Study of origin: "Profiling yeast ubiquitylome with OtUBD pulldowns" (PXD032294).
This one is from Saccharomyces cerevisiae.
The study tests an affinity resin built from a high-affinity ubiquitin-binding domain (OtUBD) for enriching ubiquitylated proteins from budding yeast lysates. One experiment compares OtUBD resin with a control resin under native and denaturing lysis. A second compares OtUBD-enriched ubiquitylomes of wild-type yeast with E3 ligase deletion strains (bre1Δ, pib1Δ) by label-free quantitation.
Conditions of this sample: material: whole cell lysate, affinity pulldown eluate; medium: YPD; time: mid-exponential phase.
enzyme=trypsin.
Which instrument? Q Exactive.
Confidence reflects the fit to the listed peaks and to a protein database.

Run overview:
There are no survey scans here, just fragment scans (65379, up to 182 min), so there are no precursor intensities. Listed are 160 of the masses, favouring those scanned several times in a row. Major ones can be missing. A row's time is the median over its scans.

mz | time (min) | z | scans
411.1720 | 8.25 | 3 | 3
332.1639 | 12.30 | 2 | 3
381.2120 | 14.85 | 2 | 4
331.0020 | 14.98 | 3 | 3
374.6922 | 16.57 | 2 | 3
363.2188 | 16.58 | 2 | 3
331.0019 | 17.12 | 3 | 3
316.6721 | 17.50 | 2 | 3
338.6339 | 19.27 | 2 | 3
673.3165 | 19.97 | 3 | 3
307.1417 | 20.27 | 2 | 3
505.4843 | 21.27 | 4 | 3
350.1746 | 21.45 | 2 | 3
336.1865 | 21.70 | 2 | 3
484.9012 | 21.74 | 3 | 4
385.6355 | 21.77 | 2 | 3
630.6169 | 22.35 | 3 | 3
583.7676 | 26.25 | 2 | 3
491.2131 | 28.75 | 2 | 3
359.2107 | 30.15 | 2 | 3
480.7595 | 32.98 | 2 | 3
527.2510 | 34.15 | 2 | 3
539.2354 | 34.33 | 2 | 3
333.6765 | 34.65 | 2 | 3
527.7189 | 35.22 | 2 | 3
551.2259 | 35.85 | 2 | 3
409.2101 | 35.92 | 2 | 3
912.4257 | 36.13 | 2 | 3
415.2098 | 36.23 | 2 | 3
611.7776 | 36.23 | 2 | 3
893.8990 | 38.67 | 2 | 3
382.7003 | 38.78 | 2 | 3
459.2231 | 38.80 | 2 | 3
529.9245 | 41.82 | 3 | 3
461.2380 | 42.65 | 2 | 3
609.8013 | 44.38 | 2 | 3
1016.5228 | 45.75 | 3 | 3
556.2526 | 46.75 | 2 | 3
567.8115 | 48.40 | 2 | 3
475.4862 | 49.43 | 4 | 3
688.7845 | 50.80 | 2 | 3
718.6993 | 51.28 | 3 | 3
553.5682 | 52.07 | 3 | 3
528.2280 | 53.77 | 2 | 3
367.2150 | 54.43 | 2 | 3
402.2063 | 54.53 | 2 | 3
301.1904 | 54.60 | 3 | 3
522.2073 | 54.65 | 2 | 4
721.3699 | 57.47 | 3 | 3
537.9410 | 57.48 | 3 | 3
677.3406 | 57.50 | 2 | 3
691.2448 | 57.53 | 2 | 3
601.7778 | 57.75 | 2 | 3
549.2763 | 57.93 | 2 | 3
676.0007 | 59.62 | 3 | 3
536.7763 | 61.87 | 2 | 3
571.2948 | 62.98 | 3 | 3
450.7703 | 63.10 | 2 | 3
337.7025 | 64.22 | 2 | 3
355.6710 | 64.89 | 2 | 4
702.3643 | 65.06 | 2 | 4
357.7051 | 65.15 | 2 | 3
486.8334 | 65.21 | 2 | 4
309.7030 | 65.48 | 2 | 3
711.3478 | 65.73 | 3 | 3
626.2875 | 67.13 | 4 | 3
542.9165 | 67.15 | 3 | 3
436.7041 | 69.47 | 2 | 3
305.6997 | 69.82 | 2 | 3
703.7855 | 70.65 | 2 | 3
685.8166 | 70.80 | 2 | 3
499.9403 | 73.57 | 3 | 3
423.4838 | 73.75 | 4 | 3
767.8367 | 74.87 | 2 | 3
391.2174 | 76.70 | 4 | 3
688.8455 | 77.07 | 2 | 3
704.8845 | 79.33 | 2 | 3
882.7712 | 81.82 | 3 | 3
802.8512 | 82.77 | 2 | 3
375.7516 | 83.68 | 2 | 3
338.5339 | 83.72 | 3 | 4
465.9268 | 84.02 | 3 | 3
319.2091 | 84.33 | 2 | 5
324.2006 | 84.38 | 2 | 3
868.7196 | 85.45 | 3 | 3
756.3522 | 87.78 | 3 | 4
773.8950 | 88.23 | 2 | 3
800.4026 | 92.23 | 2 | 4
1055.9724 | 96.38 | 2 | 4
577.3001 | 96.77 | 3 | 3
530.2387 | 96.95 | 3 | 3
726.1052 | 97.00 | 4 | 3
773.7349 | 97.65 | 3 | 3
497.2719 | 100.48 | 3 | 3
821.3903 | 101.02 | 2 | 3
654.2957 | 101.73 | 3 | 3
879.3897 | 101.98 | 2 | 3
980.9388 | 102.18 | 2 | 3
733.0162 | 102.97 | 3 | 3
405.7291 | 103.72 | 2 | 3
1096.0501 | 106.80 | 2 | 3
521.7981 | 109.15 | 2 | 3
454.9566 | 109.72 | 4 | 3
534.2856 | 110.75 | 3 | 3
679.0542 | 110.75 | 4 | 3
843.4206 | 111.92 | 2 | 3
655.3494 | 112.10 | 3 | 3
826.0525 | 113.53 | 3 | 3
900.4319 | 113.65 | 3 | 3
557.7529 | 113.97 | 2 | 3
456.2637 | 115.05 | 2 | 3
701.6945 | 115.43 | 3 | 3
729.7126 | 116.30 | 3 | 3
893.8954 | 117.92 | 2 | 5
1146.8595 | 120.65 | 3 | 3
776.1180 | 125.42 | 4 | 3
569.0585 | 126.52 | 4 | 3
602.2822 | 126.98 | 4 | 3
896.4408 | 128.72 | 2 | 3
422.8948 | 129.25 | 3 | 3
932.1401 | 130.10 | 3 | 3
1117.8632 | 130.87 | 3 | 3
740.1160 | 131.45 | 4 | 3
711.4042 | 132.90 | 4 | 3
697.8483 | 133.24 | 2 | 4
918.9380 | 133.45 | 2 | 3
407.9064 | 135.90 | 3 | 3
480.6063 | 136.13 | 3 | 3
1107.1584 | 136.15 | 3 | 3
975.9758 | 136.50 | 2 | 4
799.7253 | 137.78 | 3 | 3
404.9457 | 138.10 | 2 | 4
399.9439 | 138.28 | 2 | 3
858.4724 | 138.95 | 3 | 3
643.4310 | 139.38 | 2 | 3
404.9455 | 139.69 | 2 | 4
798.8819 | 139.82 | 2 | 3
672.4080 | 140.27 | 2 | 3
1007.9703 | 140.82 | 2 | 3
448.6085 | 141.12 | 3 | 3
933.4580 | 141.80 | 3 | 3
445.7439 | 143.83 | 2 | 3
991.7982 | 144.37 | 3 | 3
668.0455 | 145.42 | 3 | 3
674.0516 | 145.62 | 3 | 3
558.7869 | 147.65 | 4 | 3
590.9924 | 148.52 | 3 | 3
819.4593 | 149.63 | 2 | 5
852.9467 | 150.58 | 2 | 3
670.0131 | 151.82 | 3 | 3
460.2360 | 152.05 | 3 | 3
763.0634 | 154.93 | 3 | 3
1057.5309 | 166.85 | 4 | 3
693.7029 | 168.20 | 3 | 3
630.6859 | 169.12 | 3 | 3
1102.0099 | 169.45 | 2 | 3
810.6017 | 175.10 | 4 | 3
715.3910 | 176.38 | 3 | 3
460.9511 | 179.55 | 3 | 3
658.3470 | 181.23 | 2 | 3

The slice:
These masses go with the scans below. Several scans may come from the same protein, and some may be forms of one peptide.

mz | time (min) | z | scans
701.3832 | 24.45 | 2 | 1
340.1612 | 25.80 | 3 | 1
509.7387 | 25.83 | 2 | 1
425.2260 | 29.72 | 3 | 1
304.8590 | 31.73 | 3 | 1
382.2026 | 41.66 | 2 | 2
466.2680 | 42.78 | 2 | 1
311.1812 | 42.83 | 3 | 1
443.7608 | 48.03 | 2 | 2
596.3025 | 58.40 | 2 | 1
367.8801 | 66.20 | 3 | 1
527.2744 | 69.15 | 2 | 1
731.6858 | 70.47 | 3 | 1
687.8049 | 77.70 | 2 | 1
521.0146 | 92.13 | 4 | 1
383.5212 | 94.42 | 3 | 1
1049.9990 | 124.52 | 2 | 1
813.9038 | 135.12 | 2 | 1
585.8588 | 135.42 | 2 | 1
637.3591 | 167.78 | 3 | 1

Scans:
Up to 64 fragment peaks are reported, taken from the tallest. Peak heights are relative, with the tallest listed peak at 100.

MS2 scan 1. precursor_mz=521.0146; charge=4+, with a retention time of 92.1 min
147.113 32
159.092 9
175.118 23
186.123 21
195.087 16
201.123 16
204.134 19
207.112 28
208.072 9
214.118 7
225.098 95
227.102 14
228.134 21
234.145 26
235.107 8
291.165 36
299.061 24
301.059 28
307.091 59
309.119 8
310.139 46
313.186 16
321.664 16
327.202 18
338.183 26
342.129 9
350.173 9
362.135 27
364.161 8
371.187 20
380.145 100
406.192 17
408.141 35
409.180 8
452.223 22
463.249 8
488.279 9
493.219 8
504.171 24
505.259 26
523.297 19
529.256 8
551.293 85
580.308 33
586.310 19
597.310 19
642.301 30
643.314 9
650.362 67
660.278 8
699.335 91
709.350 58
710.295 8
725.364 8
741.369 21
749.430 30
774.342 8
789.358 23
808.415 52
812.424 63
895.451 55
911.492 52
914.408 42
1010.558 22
Match: KEEAAPKPPSSAVFSM(ox)FGGK
Match probability: 0.90
Protein: Ran-specific GTPase-activating protein 1 (YRB1, P41920)
Fragment assignments: y1 (147.113), y2 (204.134), y7 (789.358), b5 (529.256), b12++ (597.310), y2-H2O (186.123), y7-CH4SO (725.364)

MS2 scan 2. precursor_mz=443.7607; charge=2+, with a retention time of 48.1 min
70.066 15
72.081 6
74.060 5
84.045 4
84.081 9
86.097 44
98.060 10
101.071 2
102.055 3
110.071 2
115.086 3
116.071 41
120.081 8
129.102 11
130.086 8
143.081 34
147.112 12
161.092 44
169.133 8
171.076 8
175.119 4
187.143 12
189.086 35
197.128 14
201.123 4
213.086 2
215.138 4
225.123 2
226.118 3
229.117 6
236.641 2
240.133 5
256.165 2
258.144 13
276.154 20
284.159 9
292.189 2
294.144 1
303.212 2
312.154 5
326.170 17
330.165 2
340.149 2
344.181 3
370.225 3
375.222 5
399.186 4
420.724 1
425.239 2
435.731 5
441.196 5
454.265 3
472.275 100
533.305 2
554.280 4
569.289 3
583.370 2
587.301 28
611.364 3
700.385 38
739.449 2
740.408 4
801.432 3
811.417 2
Match: FPRPIEK
Match probability: 0.80
Protein: Histidine biosynthesis trifunctional protein (HIS4, P00815), if the peptide is right
Fragment assignments: y1 (147.112), y2 (276.154), y6 (739.449), y6++ (370.225), b5 (611.364), b6 (740.408), y1-H2O (129.102), y1-NH3 (130.086), y2-H2O (258.144), a5 (583.370), Imm-P (70.066), Imm-E-H2O (84.045), Imm-K-NH3 (84.081), Imm-L/I (86.097), Imm-E (102.055), Imm-F (120.081)

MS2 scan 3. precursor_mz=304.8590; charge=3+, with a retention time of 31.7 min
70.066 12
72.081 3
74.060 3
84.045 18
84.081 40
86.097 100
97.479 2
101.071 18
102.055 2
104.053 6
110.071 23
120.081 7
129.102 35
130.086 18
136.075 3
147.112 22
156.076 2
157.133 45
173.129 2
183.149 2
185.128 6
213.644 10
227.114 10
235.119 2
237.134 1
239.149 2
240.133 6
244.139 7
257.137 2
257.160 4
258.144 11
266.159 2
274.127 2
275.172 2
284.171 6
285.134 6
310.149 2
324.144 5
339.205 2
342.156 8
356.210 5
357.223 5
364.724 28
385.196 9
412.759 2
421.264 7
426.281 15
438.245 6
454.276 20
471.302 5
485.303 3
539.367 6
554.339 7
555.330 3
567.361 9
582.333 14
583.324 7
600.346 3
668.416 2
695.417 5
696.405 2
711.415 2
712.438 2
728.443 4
Match: ALSRPIQK
Match probability: 0.99
Protein: Histidine biosynthesis trifunctional protein (HIS4, P00815)
Fragment assignments: y1 (147.112), y1++ (74.060), y2 (275.172), y4 (485.303), y6 (728.443), y6++ (364.724), y7++ (421.264), b2 (185.128), y1-H2O (129.102), y1-NH3 (130.086), y2-H2O (257.160), y2-NH3 (258.144), y6-NH3 (711.415), y6-NH3++ (356.210), y7-NH3++ (412.759), a2 (157.133), int SR (244.139), int LSR (357.223), int LSRP (454.276), Imm-P (70.066), Imm-Q-NH3 (84.045), Imm-K-NH3 (84.081), Imm-L/I (86.097), Imm-Q (101.071)

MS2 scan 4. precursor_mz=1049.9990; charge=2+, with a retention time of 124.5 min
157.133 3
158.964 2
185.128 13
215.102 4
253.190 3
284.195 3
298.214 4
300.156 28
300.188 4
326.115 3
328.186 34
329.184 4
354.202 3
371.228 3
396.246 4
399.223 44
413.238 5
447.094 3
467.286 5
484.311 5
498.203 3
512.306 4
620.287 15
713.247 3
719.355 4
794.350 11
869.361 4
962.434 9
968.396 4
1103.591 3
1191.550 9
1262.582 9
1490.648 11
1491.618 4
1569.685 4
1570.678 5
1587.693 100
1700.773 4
Match: no reliable match

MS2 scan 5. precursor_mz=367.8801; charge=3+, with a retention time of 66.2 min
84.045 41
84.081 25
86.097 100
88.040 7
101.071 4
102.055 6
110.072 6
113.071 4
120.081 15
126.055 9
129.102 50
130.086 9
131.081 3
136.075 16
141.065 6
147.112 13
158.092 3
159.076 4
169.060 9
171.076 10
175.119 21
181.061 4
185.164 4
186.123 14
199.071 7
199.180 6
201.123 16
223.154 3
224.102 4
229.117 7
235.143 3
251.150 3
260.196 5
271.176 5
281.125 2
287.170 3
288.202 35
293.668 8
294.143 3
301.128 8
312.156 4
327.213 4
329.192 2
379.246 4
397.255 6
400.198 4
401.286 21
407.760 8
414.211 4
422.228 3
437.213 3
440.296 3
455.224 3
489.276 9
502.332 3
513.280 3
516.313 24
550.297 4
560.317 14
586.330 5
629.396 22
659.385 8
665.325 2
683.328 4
Match: EGTGKLDIIR
Match probability: 0.99
Protein: Endoplasmic reticulum transmembrane helix translocase (SPF1, P39986)
Fragment assignments: y1 (175.119), y2 (288.202), y3 (401.286), y4 (516.313), y5 (629.396), y6++ (379.246), y7++ (407.760), y1-NH3 (158.092), y2-NH3 (271.176), b2-H2O (169.060), b5-H2O (455.224), b7-H2O (683.328), a1 (102.055), a2 (159.076), int GK (186.123), int LD-CO (201.123), int LD (229.117), int TGK (287.170), Imm-E-H2O (84.045), Imm-K-NH3 (84.081), Imm-L/I (86.097), Imm-D (88.040)

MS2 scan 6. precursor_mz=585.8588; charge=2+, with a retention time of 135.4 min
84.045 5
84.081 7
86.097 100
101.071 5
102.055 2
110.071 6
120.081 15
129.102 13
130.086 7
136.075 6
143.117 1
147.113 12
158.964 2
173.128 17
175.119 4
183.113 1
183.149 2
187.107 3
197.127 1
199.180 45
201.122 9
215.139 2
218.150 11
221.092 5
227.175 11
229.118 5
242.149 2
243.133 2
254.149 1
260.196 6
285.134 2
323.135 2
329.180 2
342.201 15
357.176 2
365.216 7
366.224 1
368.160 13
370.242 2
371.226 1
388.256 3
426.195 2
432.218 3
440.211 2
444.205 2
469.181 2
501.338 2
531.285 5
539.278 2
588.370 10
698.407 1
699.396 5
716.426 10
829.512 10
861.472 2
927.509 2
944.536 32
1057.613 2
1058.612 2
Match: LLDLQSLQLK
Match probability: 0.99
Protein: Chromatin structure-remodeling complex protein RSC30 (RSC30, P38781)
Fragment assignments: y1 (147.113), y2 (260.196), y3 (388.256), y4 (501.338), y5 (588.370), y6 (716.426), y7 (829.512), y8 (944.536), y9 (1057.613), b2 (227.175), b3 (342.201), y1-H2O (129.102), y1-NH3 (130.086), y3-H2O (370.242), y3-NH3 (371.226), y6-NH3 (699.396), y8-NH3 (927.509), a2 (199.180), int SL-CO (173.128), int SL-H2O (183.113), int SL (201.122), int LD (229.118), int LQ (242.149), int LQS (329.180), int DLQ (357.176), int DLQS (444.205), Imm-Q-NH3 (84.045), Imm-K-NH3 (84.081), Imm-L/I (86.097), Imm-Q (101.071), y9 M+1 (1058.612)

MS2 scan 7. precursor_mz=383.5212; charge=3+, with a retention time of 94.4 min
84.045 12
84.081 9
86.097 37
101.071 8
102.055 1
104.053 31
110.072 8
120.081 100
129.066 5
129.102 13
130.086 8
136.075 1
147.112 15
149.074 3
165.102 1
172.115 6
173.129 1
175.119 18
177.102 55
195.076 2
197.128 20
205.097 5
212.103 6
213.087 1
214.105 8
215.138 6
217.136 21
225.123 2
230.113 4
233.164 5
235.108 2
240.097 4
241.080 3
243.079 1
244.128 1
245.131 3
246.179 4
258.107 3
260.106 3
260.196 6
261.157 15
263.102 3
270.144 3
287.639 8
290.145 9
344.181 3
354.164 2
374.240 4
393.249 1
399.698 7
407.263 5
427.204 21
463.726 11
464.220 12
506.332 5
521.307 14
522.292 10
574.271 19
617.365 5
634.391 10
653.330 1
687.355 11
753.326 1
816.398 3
Match: GFQELFHDR
Match probability: 0.99
Protein: Protein farnesyltransferase/geranylgeranyltransferase type-1 subunit alpha (RAM2, P29703)
Fragment assignments: y1 (175.119), y2 (290.145), y3 (427.204), y3++ (214.105), y4 (574.271), y4++ (287.639), y5 (687.355), y5++ (344.181), y6 (816.398), b2 (205.097), y6-H2O++ (399.698), y7-H2O++ (463.726), y7-NH3++ (464.220), a2 (177.102), int QE-CO (230.113), int LF-CO (233.164), int QE-H2O (240.097), int QE (258.107), int LF (261.157), Imm-E-H2O (84.045), Imm-L/I (86.097), Imm-Q (101.071), Imm-E (102.055), Imm-H (110.072), Imm-F (120.081)

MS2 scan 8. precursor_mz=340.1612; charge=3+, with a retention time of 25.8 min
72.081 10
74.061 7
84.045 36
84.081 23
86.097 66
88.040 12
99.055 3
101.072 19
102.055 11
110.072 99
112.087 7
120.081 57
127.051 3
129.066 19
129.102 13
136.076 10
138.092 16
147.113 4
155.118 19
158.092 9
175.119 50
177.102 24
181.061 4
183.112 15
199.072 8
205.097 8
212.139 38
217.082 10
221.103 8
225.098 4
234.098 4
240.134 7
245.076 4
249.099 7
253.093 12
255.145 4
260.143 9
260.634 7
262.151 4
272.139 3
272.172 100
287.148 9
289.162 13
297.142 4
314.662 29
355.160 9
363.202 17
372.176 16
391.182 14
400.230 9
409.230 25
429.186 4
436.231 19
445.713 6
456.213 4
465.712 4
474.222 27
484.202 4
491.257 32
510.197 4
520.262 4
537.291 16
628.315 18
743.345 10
Match: AGFDHQTSR
Match probability: 0.99
Protein: Chromatin structure-remodeling complex protein RSC30 (RSC30, P38781)
Fragment assignments: y1 (175.119), y2 (262.151), y3 (363.202), y4 (491.257), y5 (628.315), y5++ (314.662), y6 (743.345), y6++ (372.176), y7++ (445.713), y8++ (474.222), b2 (129.066), y1-NH3 (158.092), y8-NH3++ (465.712), a2 (101.072), Imm-T (74.061), Imm-Q-NH3 (84.045), Imm-D (88.040), Imm-H (110.072), Imm-R-NH3 (112.087), Imm-F (120.081)

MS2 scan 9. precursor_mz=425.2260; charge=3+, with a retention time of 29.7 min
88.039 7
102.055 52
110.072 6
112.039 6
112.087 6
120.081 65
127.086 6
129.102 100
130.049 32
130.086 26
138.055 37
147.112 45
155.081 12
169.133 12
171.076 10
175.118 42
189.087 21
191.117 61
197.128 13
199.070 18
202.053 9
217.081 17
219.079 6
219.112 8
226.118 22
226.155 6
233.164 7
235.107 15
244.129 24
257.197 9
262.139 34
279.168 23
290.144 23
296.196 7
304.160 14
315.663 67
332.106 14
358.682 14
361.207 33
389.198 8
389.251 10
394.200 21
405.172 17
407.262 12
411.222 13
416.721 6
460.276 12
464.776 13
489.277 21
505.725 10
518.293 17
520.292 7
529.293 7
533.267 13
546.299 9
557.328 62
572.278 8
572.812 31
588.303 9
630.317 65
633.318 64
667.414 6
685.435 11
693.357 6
Match: (ac)-SSEDKKPVVDK
Match probability: 0.99
Protein: Ran-specific GTPase-activating protein 1 (YRB1, P41920)
Fragment assignments: y1 (147.112), y2 (262.139), y3 (361.207), y4 (460.276), y5 (557.328), y5++ (279.168), y7++ (407.262), y8++ (464.776), y9++ (529.293), y10++ (572.812), b1 (130.049), b2 (217.081), y1-H2O (129.102), y1-NH3 (130.086), y2-H2O (244.129), y6-H2O (667.414), y9-H2O++ (520.292), b2-H2O (199.070), a1 (102.055), a2 (189.087), int PVV (296.196), int SED (332.106), int PVVD (411.222), Imm-D (88.039)

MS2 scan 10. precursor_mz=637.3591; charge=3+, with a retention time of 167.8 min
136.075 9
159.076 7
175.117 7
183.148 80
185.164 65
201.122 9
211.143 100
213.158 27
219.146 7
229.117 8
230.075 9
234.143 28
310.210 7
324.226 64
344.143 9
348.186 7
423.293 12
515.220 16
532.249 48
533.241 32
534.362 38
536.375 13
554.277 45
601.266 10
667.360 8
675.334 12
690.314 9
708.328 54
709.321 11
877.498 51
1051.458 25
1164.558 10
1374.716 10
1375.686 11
Match: VLPILPLIDDLASW(ox)NSK
Match probability: 0.75
Protein: Histidine biosynthesis trifunctional protein (HIS4, P00815), if the peptide is right
Fragment assignments: y2 (234.143), y3 (348.186), y6 (708.328), y9 (1051.458), y10 (1164.558), b2 (213.158), b3 (310.210), b4 (423.293), b5 (536.375), y4-H2O (532.249), y6-H2O (690.314), a2 (185.164), int AS (159.076), int LP-CO (183.148), int ID-CO (201.122), int LP (211.143), int ID (229.117), int LPI (324.226), int IDD (344.143), int PILPL (534.362), int PLIDD (554.277), int PLIDDL (667.360)

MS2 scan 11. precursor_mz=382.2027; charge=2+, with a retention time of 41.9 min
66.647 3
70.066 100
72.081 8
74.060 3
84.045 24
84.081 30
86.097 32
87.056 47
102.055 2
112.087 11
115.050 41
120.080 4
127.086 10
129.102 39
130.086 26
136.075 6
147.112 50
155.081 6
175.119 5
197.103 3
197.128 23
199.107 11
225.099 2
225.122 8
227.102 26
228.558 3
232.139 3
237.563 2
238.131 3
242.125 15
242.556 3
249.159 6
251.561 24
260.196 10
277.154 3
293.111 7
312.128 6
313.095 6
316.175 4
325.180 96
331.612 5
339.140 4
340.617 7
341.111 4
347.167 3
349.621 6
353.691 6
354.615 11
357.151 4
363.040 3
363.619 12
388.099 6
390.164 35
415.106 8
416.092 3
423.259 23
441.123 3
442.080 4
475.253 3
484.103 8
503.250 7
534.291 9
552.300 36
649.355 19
Match: GGPEYIK
Match probability: 0.99
Protein: ATP-dependent 6-phosphofructokinase subunit beta (PFK2, P16862)
Fragment assignments: y1 (147.112), y2 (260.196), y3 (423.259), y4 (552.300), y5 (649.355), y5++ (325.180), y6++ (353.691), b2 (115.050), y1-H2O (129.102), y1-NH3 (130.086), y4-H2O (534.291), y5-H2O++ (316.175), a2 (87.056), int GP-CO (127.086), int GP (155.081), int PE-CO (199.107), int PE (227.102), int YI-CO (249.159), int YI (277.154), int EY (293.111), int PEY (390.164), int PEYI (503.250), Imm-P (70.066), Imm-E-H2O (84.045), Imm-K-NH3 (84.081), Imm-L/I (86.097), Imm-E (102.055), Imm-Y (136.075)

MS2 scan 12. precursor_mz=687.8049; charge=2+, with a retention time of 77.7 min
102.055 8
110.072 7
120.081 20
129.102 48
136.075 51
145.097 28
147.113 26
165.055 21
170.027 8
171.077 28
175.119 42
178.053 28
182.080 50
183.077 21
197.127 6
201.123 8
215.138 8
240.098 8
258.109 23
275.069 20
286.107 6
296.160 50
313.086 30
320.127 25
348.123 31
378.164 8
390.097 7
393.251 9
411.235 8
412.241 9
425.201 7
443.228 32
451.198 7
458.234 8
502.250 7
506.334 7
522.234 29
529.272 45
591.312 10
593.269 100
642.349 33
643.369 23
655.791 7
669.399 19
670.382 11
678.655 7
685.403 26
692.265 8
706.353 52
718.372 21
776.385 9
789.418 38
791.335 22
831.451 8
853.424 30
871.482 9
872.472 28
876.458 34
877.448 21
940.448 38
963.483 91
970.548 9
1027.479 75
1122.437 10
Match: not identified

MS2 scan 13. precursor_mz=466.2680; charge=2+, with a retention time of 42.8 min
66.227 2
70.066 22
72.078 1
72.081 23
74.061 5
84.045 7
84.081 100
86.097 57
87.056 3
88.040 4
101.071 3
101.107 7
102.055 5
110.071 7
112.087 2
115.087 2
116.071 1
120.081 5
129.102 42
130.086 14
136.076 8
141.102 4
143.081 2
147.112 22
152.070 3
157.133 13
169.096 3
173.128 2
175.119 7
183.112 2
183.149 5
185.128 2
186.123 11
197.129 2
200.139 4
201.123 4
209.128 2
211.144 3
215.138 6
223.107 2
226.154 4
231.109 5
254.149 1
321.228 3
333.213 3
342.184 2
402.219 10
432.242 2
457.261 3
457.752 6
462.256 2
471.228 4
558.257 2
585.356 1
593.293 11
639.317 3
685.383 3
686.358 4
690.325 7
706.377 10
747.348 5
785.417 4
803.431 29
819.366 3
Match: KPLMESVK
Match probability: 0.99
Protein: ATP-dependent 6-phosphofructokinase subunit beta (PFK2, P16862)
Fragment assignments: y1 (147.112), y3 (333.213), y4 (462.256), y5 (593.293), y6 (706.377), y7 (803.431), y7++ (402.219), b2 (226.154), b6 (686.358), b7 (785.417), y1-H2O (129.102), y1-NH3 (130.086), b2-NH3 (209.128), b3-H2O (321.228), a1 (101.107), p-H2O++ (457.261), p-NH3++ (457.752), int PL-CO (183.149), int PL (211.144), int PLM (342.184), int PLME (471.228), int PLMES (558.257), Imm-P (70.066), Imm-V (72.081), Imm-E-H2O (84.045), Imm-K-NH3 (84.081), Imm-L/I (86.097), Imm-E (102.055)

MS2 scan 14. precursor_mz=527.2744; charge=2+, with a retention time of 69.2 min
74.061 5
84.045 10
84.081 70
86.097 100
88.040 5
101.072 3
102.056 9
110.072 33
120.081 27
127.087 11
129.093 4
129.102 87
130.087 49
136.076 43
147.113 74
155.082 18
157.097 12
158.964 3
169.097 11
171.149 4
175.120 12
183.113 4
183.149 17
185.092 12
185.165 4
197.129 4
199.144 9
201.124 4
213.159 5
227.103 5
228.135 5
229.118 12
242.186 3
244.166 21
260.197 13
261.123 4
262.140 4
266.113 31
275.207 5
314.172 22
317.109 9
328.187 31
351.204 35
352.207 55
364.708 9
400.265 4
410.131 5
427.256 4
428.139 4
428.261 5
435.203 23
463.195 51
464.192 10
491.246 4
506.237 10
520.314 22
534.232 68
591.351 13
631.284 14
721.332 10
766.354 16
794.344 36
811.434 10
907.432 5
Match: (pyro)-QVDHAPYLK
Match probability: 0.98
Protein: GTP cyclohydrolase-2 (RIB1, P38066)
Fragment assignments: y1 (147.113), y2 (260.197), y4 (520.314), y5 (591.351), y6++ (364.708), b4 (463.195), b5 (534.232), b6 (631.284), b7 (794.344), b8 (907.432), y1-H2O (129.102), y1-NH3 (130.087), y2-H2O (242.186), a1 (84.045), a2 (183.113), a4 (435.203), a5 (506.237), a7 (766.354), int AP (169.097), int PY (261.123), Imm-K-NH3 (84.081), Imm-L/I (86.097), Imm-D (88.040), Imm-Q (101.072), Imm-H (110.072), Imm-Y (136.076)

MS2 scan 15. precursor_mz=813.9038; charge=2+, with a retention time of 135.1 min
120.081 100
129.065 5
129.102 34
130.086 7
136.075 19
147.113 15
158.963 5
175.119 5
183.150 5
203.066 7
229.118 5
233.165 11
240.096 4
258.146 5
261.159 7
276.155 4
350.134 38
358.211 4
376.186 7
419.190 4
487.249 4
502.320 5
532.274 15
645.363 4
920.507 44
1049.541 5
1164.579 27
Match: SDFLDEPSAYLIEK
Match probability: 0.90
Protein: Pheromone-regulated membrane protein 9 (PRM9, P39551)
Fragment assignments: y1 (147.113), y2 (276.155), y4 (502.320), y8 (920.507), y9 (1049.541), y10 (1164.579), b2 (203.066), b3 (350.134), y1-H2O (129.102), y1-NH3 (130.086), y2-H2O (258.146), int LD (229.118), int FL-CO (233.165), int FL (261.159), int DFL (376.186), int PSAY (419.190), int PSAYL (532.274), int PSAYLI (645.363), Imm-F (120.081), Imm-Y (136.075)

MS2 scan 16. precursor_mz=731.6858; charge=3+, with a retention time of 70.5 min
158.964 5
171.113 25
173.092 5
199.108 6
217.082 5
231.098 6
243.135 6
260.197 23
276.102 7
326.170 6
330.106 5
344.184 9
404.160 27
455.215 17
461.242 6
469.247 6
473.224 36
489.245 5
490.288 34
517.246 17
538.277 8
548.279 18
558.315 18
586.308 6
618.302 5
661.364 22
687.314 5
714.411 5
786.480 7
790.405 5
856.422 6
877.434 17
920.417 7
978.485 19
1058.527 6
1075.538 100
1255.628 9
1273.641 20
Match: M(ox)QQITSSQPTPTSELSSAQR
Match probability: 0.99
Protein: Protein SYG1 (SYG1, P40528)
Fragment assignments: y4 (461.242), y5 (548.279), y6 (661.364), y7 (790.405), y8 (877.434), y9 (978.485), y10 (1075.538), y10++ (538.277), y12 (1273.641), b2 (276.102), b3 (404.160), b4 (517.246), b8 (920.417), y12-H2O (1255.628), b6-H2O (687.314), b8-CH4SO (856.422), int PT-CO (171.113), int PT (199.108), int SE (217.082), int EL (243.135)

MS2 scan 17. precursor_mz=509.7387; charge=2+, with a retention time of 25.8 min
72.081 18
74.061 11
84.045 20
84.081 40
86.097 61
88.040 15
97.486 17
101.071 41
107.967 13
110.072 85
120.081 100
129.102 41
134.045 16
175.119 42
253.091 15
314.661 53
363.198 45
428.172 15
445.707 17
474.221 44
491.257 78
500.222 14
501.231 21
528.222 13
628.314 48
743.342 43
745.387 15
The same neutral mass as scan 8, at another charge and at about the same time. The peaks in common include scan 8's y1, y3, y4, y5, y5++, y6, y7++ and y8++.
Match: AGFDHQTSR
Match probability: 0.99
Protein: Chromatin structure-remodeling complex protein RSC30 (RSC30, P38781)
Fragment assignments: y1 (175.119), y3 (363.198), y4 (491.257), y5 (628.314), y5++ (314.661), y6 (743.342), y7++ (445.707), y8++ (474.221), b5 (528.222), a2 (101.071), a5 (500.222), int DH (253.091), Imm-T (74.061), Imm-Q-NH3 (84.045), Imm-D (88.040), Imm-H (110.072), Imm-F (120.081)

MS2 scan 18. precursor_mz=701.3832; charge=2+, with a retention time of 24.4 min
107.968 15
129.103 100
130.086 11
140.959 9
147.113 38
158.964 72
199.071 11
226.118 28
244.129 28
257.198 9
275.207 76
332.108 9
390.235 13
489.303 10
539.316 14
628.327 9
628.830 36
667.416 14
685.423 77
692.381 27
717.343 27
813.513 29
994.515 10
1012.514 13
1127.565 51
Compared with scan 9, this peptide measures about 128.10 Da heavier. Recurring here: that scan's y1. Shifted by that mass: scan 9's y2 to 390.235 (y3 here), y3 to 489.303 (y4 here), y5 to 685.423 (y6 here).
Match: (ac)-SSEDKKPVVDKK
Match probability: 0.99
Protein: Ran-specific GTPase-activating protein 1 (YRB1, P41920)
Fragment assignments: y1 (147.113), y2 (275.207), y3 (390.235), y4 (489.303), y6 (685.423), y7 (813.513), b6 (717.343), b9 (1012.514), b10 (1127.565), b11++ (628.327), y1-H2O (129.103), y1-NH3 (130.086), y2-H2O (257.198), y6-H2O (667.416), b2-H2O (199.071), b9-H2O (994.515), p-H2O++ (692.381), int DK (244.129), int SED (332.108), int PVVDK (539.316)

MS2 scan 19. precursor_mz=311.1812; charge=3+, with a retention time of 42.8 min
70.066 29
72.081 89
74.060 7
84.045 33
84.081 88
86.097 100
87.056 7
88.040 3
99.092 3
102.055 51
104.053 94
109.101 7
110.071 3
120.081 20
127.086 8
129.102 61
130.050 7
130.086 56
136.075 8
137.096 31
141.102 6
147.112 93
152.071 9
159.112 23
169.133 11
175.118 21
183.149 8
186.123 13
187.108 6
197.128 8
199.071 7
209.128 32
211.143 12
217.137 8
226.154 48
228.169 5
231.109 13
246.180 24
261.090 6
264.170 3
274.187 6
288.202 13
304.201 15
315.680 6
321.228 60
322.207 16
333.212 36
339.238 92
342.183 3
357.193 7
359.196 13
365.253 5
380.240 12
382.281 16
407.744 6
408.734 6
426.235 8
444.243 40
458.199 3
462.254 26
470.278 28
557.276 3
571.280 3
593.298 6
Same neutral mass as scan 13, at another charge and at about the same time. Recurring here: scan 13's b2, y1, y3, y4 and y5.
Match: KPLMESVK
Match probability: 0.99
Protein: ATP-dependent 6-phosphofructokinase subunit beta (PFK2, P16862)
Fragment assignments: y1 (147.112), y1++ (74.060), y2 (246.180), y3 (333.212), y4 (462.254), y5 (593.298), b2 (226.154), b3 (339.238), b4 (470.278), y1-H2O (129.102), y1-NH3 (130.086), y2-H2O (228.169), y4-H2O (444.243), b2-NH3 (209.128), b3-H2O (321.228), int SV-CO (159.112), int PL-CO (183.149), int SV (187.108), int PL (211.143), int ME (261.090), int PLM (342.183), Imm-P (70.066), Imm-V (72.081), Imm-E-H2O (84.045), Imm-K-NH3 (84.081), Imm-L/I (86.097), Imm-E (102.055), Imm-M (104.053)

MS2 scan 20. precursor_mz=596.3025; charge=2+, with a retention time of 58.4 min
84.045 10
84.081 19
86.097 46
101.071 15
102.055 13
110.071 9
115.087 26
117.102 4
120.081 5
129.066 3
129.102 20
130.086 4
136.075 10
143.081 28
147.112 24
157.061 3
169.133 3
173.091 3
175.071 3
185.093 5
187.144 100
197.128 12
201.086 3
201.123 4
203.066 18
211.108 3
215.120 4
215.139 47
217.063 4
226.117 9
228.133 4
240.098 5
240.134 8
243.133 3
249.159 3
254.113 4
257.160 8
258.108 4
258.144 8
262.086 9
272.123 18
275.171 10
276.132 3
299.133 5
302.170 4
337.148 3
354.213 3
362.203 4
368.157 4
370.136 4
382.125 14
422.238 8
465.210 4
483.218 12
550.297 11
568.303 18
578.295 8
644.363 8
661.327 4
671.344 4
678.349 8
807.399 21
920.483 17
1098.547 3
Match: AAEIEQQFQK
Match probability: 0.99
Protein: Pheromone-regulated membrane protein 9 (PRM9, P39551) (or a close relative)
Fragment assignments: y1 (147.112), y2 (275.171), y3 (422.238), y4 (550.297), y5 (678.349), y6 (807.399), y7 (920.483), b2 (143.081), b3 (272.123), y1-H2O (129.102), y1-NH3 (130.086), y2-H2O (257.160), y2-NH3 (258.144), y5-NH3 (661.327), b3-H2O (254.113), a2 (115.087), Imm-E-H2O (84.045), Imm-K-NH3 (84.081), Imm-L/I (86.097), Imm-Q (101.071), Imm-E (102.055), Imm-F (120.081)

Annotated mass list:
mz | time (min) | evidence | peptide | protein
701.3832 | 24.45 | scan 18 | (ac)-SSEDKKPVVDKK | YRB1
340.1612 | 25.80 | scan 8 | AGFDHQTSR | RSC30
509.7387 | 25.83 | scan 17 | AGFDHQTSR | RSC30
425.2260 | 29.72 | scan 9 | (ac)-SSEDKKPVVDK | YRB1
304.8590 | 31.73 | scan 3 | ALSRPIQK | HIS4
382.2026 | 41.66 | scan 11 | GGPEYIK | PFK2
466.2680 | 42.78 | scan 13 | KPLMESVK | PFK2
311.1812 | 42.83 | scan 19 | KPLMESVK | PFK2
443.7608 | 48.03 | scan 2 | FPRPIEK (uncertain) | HIS4, if the peptide is right
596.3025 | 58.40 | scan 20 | AAEIEQQFQK | PRM9 (or a close relative)
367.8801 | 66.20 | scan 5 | EGTGKLDIIR | SPF1
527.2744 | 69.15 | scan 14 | (pyro)-QVDHAPYLK | RIB1
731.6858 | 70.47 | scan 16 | M(ox)QQITSSQPTPTSELSSAQR | SYG1
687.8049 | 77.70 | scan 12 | no label | -
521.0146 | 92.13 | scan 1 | KEEAAPKPPSSAVFSM(ox)FGGK | YRB1
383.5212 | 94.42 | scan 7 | GFQELFHDR | RAM2
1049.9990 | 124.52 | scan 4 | no label | -
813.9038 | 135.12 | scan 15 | SDFLDEPSAYLIEK | PRM9
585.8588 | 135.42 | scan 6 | LLDLQSLQLK | RSC30
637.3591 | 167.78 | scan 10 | VLPILPLIDDLASW(ox)NSK (uncertain) | HIS4, if the peptide is right

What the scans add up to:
- Scans 1, 9 and 18: 3 peptides of Ran-specific GTPase-activating protein 1 (YRB1, P41920). These scans cover residues 2-32 of its 201 residues.
- Scans 6, 8 and 17: 2 peptides of Chromatin structure-remodeling complex protein RSC30 (RSC30, P38781). These scans cover residues 220-229 and 264-272 of its 883 residues.
- Scans 11, 13 and 19: 2 peptides of ATP-dependent 6-phosphofructokinase subunit beta (PFK2, P16862). These scans cover residues 242-248 and 529-536 of its 959 residues.
- Scans 15 and 20: 2 peptides of Pheromone-regulated membrane protein 9 (PRM9, P39551). These scans cover residues 74-87 and 275-284 of its 298 residues. 1 of the peptides could also come from a close relative.